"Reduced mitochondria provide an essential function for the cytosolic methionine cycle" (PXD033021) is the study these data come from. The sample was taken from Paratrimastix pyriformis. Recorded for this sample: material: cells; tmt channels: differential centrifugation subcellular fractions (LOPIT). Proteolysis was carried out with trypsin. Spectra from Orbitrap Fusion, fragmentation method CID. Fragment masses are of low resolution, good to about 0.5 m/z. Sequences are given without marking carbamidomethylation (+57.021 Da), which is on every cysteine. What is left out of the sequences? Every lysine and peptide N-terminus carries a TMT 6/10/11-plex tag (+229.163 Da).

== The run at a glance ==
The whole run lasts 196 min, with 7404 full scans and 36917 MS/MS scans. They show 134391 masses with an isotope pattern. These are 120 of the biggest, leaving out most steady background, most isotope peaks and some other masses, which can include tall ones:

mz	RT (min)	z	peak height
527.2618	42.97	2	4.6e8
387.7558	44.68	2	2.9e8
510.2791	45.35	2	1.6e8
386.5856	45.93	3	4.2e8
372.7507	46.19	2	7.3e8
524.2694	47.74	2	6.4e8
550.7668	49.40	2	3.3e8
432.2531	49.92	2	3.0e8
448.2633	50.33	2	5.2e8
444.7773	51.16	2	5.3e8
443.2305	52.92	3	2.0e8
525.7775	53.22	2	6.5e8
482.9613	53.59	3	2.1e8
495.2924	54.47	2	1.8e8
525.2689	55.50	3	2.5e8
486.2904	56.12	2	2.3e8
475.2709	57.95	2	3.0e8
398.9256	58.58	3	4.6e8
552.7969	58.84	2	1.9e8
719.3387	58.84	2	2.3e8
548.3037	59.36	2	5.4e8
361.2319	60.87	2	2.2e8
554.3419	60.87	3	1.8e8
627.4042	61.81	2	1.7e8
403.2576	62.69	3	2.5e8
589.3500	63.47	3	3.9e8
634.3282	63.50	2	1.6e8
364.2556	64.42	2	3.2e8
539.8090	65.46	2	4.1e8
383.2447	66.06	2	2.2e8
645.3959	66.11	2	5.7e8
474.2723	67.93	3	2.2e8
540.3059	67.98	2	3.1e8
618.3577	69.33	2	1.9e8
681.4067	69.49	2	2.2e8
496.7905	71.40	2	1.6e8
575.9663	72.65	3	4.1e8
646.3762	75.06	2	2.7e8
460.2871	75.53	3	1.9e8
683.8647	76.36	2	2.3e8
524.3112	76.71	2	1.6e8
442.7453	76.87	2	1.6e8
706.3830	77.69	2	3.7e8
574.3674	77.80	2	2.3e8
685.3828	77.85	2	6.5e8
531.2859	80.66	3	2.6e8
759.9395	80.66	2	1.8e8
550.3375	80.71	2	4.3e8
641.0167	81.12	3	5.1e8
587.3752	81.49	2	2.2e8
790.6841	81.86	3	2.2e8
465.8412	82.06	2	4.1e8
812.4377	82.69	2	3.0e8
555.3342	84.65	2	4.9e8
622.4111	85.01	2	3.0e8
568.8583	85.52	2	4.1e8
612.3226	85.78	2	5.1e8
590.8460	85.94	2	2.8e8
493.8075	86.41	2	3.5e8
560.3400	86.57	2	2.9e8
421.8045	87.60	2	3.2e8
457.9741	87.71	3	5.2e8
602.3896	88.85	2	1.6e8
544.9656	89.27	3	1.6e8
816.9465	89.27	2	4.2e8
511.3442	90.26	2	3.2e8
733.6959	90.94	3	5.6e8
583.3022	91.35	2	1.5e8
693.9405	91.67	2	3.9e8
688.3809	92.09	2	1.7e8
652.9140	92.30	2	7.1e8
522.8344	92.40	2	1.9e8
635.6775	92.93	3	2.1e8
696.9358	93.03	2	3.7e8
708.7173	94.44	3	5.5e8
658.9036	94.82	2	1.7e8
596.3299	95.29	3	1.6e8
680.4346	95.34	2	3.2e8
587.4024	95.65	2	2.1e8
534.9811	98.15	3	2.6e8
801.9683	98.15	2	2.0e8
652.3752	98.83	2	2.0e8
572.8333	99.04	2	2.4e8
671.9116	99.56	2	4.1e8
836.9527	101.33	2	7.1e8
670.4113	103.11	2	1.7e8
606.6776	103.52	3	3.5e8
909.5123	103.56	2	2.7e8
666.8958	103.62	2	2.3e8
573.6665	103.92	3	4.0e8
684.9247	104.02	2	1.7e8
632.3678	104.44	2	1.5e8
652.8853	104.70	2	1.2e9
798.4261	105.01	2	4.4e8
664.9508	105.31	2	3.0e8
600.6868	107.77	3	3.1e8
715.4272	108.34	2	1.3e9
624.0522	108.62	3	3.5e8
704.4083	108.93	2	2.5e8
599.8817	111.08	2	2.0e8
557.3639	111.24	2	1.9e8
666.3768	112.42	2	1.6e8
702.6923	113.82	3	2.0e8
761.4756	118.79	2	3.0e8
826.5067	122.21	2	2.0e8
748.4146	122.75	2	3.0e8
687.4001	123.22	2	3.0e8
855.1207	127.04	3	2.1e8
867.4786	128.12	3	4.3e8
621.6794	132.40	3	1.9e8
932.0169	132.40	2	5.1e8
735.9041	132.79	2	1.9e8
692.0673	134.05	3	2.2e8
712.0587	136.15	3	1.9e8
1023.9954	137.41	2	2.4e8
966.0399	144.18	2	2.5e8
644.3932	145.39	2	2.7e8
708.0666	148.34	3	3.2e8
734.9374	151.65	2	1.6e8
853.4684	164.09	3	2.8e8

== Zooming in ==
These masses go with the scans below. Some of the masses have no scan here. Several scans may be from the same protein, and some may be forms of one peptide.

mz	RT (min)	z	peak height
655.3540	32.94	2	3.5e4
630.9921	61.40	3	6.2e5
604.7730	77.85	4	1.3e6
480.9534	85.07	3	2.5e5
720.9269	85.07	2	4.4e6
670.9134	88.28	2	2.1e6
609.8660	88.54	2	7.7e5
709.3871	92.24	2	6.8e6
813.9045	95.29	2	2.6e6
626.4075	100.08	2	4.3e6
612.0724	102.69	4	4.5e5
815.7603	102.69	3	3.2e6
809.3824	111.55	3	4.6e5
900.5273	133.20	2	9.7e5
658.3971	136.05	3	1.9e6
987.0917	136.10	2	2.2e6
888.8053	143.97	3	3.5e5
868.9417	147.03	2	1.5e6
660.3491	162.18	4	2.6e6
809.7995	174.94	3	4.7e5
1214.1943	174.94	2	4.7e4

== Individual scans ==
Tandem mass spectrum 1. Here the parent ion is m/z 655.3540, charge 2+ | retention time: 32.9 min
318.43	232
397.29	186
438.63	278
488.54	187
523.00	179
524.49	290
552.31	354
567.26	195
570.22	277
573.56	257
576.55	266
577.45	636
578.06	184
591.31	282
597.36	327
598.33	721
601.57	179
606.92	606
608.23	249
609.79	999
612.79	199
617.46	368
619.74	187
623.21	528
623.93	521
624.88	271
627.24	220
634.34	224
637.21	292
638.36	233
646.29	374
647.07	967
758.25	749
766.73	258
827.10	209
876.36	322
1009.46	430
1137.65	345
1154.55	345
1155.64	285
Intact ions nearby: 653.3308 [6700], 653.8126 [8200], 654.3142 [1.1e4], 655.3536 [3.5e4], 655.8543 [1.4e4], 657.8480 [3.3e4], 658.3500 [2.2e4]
Possible sequences:
  ANHPVQVCR: 0.95
Peak identities: 397.29 b2-H2O; 552.31 b3; 646.29 precursor-H2O++; 758.25 y6; 876.36 b6; 1009.46 y8

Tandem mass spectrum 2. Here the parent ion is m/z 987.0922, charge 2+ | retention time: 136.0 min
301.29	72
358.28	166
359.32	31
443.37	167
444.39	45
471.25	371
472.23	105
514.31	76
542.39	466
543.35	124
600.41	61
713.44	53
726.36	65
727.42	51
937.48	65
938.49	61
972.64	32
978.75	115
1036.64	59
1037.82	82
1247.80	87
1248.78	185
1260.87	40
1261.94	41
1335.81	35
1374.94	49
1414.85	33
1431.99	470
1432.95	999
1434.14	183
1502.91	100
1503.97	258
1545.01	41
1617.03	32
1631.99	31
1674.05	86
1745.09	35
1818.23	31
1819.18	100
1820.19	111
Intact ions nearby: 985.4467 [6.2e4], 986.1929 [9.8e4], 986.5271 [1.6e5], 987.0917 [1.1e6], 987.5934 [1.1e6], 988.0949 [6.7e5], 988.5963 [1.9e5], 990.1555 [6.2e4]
Possible sequences:
  AGLAPSPNPLLLGLSPAR: 0.99
Peak identities: 301.29 b1; 358.28 b2; 359.32 b2 isotope; 443.37 a3; 471.25 b3; 472.23 b3 isotope; 514.31 a4; 542.39 b4; 543.35 y5; 600.41 y6; 713.44 y7; 726.36 b6; 937.48 b8; 1036.64 y10; 1247.80 y12; 1260.87 b11; 1414.85 y14-NH3; 1431.99 y14; 1502.91 y15

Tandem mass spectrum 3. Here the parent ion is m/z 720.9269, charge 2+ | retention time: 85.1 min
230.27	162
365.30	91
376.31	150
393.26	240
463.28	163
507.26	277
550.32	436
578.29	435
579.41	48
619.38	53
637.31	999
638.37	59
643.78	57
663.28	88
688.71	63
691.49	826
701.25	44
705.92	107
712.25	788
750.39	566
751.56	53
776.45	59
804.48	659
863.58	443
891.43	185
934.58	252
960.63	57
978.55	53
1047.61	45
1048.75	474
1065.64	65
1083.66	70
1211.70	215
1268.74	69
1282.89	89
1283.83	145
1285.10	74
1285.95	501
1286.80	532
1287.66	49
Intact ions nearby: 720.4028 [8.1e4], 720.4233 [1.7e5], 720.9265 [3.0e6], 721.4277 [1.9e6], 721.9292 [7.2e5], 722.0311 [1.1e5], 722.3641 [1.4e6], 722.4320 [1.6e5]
Possible sequences:
  YNALISSSK: 0.99
Peak identities: 365.30 a1; 376.31 y1; 393.26 b1; 463.28 y2; 507.26 b2; 550.32 y3 or a3; 578.29 b3; 579.41 b3 isotope; 619.38 y4-H2O; 637.31 y4; 638.37 y4 isotope; 691.49 b4; 712.25 precursor-H2O++; 750.39 y5; 751.56 y5 isotope; 776.45 a5; 804.48 b5; 863.58 y6; 891.43 b6; 934.58 y7; 960.63 b7-H2O; 978.55 b7; 1047.61 b8-H2O; 1048.75 y8; 1065.64 b8

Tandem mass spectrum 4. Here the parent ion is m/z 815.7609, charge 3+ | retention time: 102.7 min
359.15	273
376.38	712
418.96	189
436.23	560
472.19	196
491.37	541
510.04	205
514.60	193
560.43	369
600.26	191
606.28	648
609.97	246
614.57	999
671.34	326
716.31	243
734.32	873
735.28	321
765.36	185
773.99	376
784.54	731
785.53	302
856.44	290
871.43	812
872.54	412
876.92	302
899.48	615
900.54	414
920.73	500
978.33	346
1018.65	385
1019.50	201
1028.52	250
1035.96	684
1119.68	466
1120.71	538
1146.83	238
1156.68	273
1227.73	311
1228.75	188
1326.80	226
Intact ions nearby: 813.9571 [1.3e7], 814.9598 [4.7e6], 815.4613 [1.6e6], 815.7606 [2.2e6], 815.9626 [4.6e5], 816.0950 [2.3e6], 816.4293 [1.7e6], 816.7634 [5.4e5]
Possible sequences:
  LEQALDEQAVTFHQDDK: 0.99
Peak identities: 376.38 y1; 472.19 b2; 491.37 y2; 510.04 y6++; 560.43 y7++; 600.26 b3; 606.28 y3; 609.97 y8++; 614.57 b9++; 671.34 b4; 716.31 y4-H2O; 734.32 y4; 735.28 y4 isotope; 765.36 y11-H2O++ or y11-NH3++; 773.99 y11++; 784.54 b5; 785.53 b5 isotope; 856.44 b13++; 871.43 y5; 872.54 y5 isotope; 899.48 b6; 900.54 b6 isotope; 920.73 b14++; 978.33 b15++; 1018.65 y6; 1019.50 y6 isotope; 1028.52 b7; 1035.96 b16++; 1119.68 y7; 1156.68 b8; 1227.73 b9; 1228.75 b9 isotope; 1326.80 b10

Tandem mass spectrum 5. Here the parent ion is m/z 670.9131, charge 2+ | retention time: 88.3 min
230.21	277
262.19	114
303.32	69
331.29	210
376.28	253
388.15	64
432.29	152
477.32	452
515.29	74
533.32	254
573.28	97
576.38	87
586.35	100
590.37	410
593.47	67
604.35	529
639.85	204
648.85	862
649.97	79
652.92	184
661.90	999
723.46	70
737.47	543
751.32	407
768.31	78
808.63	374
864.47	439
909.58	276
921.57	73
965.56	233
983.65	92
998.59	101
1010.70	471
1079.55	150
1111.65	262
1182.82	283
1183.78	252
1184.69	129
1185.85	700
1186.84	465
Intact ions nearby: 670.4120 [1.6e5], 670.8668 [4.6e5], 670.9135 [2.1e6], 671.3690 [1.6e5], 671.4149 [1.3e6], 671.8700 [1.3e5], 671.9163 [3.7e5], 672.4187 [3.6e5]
Possible sequences:
  TTTAFLTK: 0.99
Peak identities: 303.32 a1; 331.29 b1; 376.28 y1; 432.29 b2; 477.32 y2; 515.29 b3-H2O; 533.32 b3; 576.38 a4; 586.35 b4-H2O; 590.37 y3; 604.35 b4; 661.90 precursor-H2O++; 723.46 a5; 737.47 y4; 751.32 b5; 808.63 y5; 864.47 b6; 909.58 y6; 965.56 b7; 1010.70 y7

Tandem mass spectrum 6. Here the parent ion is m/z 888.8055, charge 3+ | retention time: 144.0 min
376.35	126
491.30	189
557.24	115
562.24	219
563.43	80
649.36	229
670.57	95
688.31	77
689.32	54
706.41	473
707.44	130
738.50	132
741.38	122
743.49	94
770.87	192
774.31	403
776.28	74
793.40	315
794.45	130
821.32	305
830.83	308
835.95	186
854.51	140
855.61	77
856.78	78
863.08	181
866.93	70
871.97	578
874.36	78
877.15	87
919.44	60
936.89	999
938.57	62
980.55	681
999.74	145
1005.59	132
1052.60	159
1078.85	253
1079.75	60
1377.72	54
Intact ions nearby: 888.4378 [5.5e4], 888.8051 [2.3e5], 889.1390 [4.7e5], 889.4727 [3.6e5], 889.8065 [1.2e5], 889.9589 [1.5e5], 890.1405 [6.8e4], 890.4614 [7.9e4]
Possible sequences:
  MPVLALDCSSDGALLVSGSADK: 0.99
Peak identities: 376.35 y1; 491.30 y2; 557.24 b3; 562.24 y3; 563.43 y3 isotope; 649.36 y4; 688.31 y5-H2O; 706.41 y5; 707.44 y5 isotope; 738.50 b12++; 741.38 b5; 774.31 b13++; 793.40 y6; 794.45 y6 isotope; 821.32 b14-H2O++; 830.83 b14++; 854.51 b6; 855.61 b6 isotope; 874.36 y7-H2O; 936.89 b16++; 999.74 b18-H2O++; 1005.59 y8

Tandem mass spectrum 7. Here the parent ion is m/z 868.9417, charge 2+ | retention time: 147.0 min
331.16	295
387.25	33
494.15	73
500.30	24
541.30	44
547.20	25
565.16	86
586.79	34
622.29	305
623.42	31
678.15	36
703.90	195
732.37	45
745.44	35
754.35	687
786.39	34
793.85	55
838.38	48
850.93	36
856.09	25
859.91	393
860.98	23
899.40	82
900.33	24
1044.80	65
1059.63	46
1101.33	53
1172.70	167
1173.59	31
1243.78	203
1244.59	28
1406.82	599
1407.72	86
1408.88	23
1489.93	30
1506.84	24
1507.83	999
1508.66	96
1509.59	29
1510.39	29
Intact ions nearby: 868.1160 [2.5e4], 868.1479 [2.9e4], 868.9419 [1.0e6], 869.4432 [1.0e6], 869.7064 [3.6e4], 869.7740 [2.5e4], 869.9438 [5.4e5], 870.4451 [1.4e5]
Possible sequences:
  LNDDVLCLAYTPN: 0.99
Peak identities: 331.16 y3; 494.15 y4; 547.20 y5-H2O; 565.16 y5; 678.15 y6; 786.39 b5; 838.38 y7; 859.91 precursor-H2O++; 899.40 b6; 900.33 b6 isotope; 1059.63 b7; 1172.70 b8; 1173.59 b8 isotope; 1243.78 b9; 1244.59 b9 isotope; 1406.82 b10; 1407.72 b10 isotope; 1489.93 b11-H2O; 1507.83 b11; 1508.66 b11 isotope

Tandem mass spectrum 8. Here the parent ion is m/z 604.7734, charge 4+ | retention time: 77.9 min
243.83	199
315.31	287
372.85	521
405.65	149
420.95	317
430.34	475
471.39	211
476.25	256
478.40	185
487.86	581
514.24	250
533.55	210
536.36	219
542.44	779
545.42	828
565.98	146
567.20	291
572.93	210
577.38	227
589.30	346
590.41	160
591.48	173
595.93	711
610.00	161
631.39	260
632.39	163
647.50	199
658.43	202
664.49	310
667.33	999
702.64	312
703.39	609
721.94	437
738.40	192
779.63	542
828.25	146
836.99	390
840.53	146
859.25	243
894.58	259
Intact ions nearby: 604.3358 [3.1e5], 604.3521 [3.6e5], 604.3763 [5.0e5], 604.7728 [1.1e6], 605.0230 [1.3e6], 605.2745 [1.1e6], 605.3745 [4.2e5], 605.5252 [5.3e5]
Possible sequences:
  FHDDDDDEDAATHNLAVMR: 0.99
Peak identities: 315.31 b3++; 372.85 b4++; 430.34 b5++; 471.39 y8++; 476.25 y4; 487.86 b6++; 514.24 b2; 542.44 y10++; 545.42 b7++; 589.30 y5; 590.41 y5 isotope; 610.00 b14+++ or b8++; 658.43 b9-H2O++; 664.49 y12++; 667.33 b9++; 702.64 b10++; 703.39 y6; 721.94 y13++; 738.40 b11++; 779.63 y14++; 836.99 y15++; 840.53 y7; 859.25 b5; 894.58 y16++

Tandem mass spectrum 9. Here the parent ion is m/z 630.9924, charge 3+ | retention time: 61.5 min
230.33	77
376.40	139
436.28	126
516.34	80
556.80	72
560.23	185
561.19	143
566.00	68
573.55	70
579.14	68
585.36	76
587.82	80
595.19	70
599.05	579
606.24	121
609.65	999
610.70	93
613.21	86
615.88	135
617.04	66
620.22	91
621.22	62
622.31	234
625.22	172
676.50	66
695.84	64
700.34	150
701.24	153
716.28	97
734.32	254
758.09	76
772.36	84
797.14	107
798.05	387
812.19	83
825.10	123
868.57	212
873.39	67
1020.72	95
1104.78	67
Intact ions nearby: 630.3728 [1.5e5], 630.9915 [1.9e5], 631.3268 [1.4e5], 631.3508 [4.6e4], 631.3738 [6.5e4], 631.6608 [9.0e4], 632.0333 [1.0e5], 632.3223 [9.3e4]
Relative to scan 4, this peptide measures about 554.31 Da lighter. Shared peaks include that scan's y1, y3, y4, y7++ and y8++. Shifted by that mass, divided by the ion's charge: that scan's b10 to 772.36 (b5 here), b13++ to 579.14 (b8++ here).
Possible sequences:
  DEQAVTFHQDDK: 0.99
Peak identities: 376.40 y1; 436.28 y5++; 516.34 y11+++; 560.23 y7++; 579.14 b8++; 585.36 b3-NH3; 606.24 y3; 609.65 y8++; 625.22 precursor-H2O+++; 716.28 y4-H2O; 734.32 y4; 772.36 b5; 873.39 b6; 1020.72 b7

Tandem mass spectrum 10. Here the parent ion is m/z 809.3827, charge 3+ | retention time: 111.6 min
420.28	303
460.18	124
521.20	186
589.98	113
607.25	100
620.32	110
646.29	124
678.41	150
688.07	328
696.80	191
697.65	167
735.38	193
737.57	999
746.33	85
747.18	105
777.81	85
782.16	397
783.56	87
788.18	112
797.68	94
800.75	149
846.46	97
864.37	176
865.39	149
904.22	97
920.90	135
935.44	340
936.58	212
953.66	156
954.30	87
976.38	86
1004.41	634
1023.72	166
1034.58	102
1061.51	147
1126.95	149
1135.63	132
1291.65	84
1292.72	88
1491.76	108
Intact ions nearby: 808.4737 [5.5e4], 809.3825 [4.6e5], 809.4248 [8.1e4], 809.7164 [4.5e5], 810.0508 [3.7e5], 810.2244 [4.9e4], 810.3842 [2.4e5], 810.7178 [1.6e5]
Possible sequences:
  CGLCGQASDITVAEDVTGGMR: 0.99
Peak identities: 420.28 y4; 521.20 y5; 589.98 b9++; 620.32 y6; 646.29 b10++; 688.07 b11-H2O++; 696.80 b11++; 735.38 y7; 737.57 b12-H2O++; 746.33 b12++; 782.16 b13++; 846.46 b14++ or y8-H2O; 864.37 y8; 904.22 b15++; 935.44 y9; 936.58 y9 isotope; 953.66 b16++; 976.38 b7; 1004.41 b17++; 1023.72 b18-H2O++; 1034.58 y10; 1126.95 b20++; 1135.63 y11; 1291.65 b10; 1491.76 b12

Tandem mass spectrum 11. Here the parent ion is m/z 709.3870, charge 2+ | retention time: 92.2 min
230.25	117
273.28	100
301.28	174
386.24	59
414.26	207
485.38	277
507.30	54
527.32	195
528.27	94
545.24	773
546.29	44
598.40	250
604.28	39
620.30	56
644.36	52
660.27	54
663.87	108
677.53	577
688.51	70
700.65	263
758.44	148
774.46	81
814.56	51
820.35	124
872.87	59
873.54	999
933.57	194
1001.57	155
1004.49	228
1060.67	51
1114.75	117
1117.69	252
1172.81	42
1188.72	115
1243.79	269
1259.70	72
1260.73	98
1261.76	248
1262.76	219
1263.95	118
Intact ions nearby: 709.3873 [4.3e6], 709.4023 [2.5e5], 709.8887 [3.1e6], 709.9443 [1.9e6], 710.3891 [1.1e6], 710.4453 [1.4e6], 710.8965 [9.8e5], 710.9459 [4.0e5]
Possible sequences:
  ALALCDQLER: 0.99
Peak identities: 273.28 a1; 301.28 b1; 386.24 a2; 414.26 b2; 485.38 b3; 527.32 y4-H2O; 545.24 y4; 546.29 y4 isotope; 598.40 b4; 660.27 y5; 700.65 precursor-H2O++; 758.44 b5; 820.35 y6; 873.54 b6; 933.57 y7; 1001.57 b7; 1004.49 y8; 1114.75 b8; 1117.69 y9; 1243.79 b9

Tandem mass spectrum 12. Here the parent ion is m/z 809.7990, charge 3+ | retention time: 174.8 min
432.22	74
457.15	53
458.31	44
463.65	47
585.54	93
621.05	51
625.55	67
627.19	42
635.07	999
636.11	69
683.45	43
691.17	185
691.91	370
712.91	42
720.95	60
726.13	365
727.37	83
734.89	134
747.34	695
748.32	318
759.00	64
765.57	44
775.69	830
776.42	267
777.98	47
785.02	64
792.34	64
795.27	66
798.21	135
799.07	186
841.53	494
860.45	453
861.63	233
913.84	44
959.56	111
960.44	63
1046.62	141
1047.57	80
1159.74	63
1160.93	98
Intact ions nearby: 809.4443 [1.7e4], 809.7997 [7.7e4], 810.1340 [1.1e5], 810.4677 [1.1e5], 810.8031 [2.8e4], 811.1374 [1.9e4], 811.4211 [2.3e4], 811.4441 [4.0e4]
Possible sequences:
  QVPASTLENVLSVLPFASVAR: 0.90
Peak identities: 432.22 y4; 457.15 b2; 585.54 b9++; 621.05 y12-H2O++; 635.07 b10++; 691.17 b11++; 726.13 b12-H2O++; 734.89 b12++; 747.34 y7; 748.32 y7 isotope; 775.69 b13-H2O++; 799.07 y15-H2O++; 860.45 y8; 861.63 y8 isotope; 959.56 y9; 960.44 y9 isotope; 1046.62 y10; 1047.57 y10 isotope; 1159.74 y11

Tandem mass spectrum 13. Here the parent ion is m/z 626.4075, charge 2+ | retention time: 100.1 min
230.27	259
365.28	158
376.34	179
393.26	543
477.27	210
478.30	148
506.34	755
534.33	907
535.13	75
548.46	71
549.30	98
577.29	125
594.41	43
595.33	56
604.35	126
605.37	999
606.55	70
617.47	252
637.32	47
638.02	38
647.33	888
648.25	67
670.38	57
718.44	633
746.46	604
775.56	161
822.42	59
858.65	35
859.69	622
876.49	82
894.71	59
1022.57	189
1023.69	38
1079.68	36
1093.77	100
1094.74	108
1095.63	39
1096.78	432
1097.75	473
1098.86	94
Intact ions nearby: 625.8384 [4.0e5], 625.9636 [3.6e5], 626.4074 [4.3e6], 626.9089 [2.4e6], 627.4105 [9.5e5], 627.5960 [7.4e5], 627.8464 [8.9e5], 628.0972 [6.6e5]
Possible sequences:
  YLVLGTK: 0.99
Peak identities: 365.28 a1; 376.34 y1; 393.26 b1; 477.27 y2; 506.34 b2; 534.33 y3; 535.13 y3 isotope; 577.29 a3; 605.37 b3; 606.55 b3 isotope; 617.47 precursor-H2O++; 647.33 y4; 648.25 y4 isotope; 718.44 b4; 746.46 y5; 775.56 b5; 858.65 b6-H2O; 859.69 y6; 876.49 b6

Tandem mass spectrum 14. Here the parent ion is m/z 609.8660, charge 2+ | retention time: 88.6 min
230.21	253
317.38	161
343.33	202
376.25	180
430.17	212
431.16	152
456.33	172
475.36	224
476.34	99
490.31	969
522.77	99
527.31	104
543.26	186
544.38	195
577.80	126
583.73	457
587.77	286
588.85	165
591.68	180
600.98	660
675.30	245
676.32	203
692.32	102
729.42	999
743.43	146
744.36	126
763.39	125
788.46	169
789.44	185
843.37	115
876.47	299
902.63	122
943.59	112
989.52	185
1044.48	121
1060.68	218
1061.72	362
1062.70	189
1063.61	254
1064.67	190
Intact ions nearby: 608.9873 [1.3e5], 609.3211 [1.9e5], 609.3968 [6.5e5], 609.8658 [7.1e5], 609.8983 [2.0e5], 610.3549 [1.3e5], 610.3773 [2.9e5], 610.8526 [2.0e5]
Possible sequences:
  LLASDTLTR: 0.99
Peak identities: 343.33 b1; 456.33 b2; 490.31 y4; 527.31 b3; 600.98 precursor-H2O++; 675.30 y6-NH3; 692.32 y6; 729.42 b5; 763.39 y7; 876.47 y8; 943.59 b7; 1044.48 b8

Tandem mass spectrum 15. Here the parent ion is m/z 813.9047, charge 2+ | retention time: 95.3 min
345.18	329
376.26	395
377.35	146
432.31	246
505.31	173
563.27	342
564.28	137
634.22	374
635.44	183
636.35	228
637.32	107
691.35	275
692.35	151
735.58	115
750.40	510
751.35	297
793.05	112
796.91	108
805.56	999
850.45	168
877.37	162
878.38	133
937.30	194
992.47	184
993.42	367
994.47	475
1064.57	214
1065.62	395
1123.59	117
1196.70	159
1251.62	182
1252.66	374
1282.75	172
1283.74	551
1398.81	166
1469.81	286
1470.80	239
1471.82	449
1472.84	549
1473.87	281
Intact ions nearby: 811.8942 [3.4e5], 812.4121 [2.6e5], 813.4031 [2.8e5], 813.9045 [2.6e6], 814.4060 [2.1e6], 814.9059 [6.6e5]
Possible sequences:
  DSMAGWNMEK: 0.99
Peak identities: 345.18 b1; 376.26 y1; 377.35 y1 isotope; 432.31 b2; 505.31 y2; 563.27 b3; 564.28 b3 isotope; 634.22 b4; 636.35 y3; 637.32 y3 isotope; 691.35 b5; 692.35 b5 isotope; 750.40 y4; 751.35 y4 isotope; 877.37 b6; 993.42 y6; 1064.57 y7; 1251.62 b9; 1282.75 y9

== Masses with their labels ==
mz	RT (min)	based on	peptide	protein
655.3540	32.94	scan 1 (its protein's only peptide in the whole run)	ANHPVQVCR	Dicer (A0ABQ8UPE6) (rests on one peptide)
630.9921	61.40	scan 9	DEQAVTFHQDDK	U3 small nucleolar RNA-associated protein 12 (A0ABQ8UIC0)
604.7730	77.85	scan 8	FHDDDDDEDAATHNLAVMR	Uncharacterized protein (A0ABQ8UNZ8)
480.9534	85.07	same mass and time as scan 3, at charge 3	YNALISSSK	U3 small nucleolar RNA-associated protein 12 (A0ABQ8UIC0)
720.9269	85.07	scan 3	YNALISSSK	U3 small nucleolar RNA-associated protein 12 (A0ABQ8UIC0)
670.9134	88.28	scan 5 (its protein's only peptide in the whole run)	TTTAFLTK	DNA-directed RNA polymerase I (A0ABQ8UVP7) (rests on one peptide)
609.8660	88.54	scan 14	LLASDTLTR	Uncharacterized protein (A0ABQ8UA87)
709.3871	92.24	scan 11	ALALCDQLER	Uncharacterized protein (A0ABQ8UNZ8)
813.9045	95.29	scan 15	DSMAGWNMEK	Uncharacterized protein (A0ABQ8UA87)
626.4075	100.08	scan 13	YLVLGTK	U3 small nucleolar RNA-associated protein 12 (A0ABQ8UIC0)
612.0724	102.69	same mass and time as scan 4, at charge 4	LEQALDEQAVTFHQDDK	U3 small nucleolar RNA-associated protein 12 (A0ABQ8UIC0)
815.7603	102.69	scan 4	LEQALDEQAVTFHQDDK	U3 small nucleolar RNA-associated protein 12 (A0ABQ8UIC0)
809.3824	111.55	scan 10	CGLCGQASDITVAEDVTGGMR	Uncharacterized protein (A0ABQ8UNZ8)
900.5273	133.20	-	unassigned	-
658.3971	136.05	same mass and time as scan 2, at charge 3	AGLAPSPNPLLLGLSPAR	U3 small nucleolar RNA-associated protein 12 (A0ABQ8UIC0)
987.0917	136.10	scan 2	AGLAPSPNPLLLGLSPAR	U3 small nucleolar RNA-associated protein 12 (A0ABQ8UIC0)
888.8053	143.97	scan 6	MPVLALDCSSDGALLVSGSADK	U3 small nucleolar RNA-associated protein 12 (A0ABQ8UIC0)
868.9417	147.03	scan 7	LNDDVLCLAYTPN	U3 small nucleolar RNA-associated protein 12 (A0ABQ8UIC0)
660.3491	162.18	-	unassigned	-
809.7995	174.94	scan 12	QVPASTLENVLSVLPFASVAR	U3 small nucleolar RNA-associated protein 12 (A0ABQ8UIC0)
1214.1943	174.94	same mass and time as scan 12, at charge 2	QVPASTLENVLSVLPFASVAR	U3 small nucleolar RNA-associated protein 12 (A0ABQ8UIC0)

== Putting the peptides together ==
- Scans 2, 3, 4, 6, 7, 9, 12 and 13: 8 peptides of U3 small nucleolar RNA-associated protein 12 (PAPYR_6107, A0ABQ8UIC0). These scans cover residues 174-182, 689-695, 850-862, 894-915, 1021-1037, 1073-1090 and 1098-1118 of its 1274 residues.
- Scans 8, 10 and 11: 3 peptides of Uncharacterized protein (PAPYR_3548, A0ABQ8UNZ8). These scans cover residues 12-32, 186-195 and 207-225 of its 370 residues.
- Scans 14 and 15: 2 peptides of Uncharacterized protein (PAPYR_8662, A0ABQ8UA87). These scans cover residues 546-554 and 949-958 of its 1223 residues.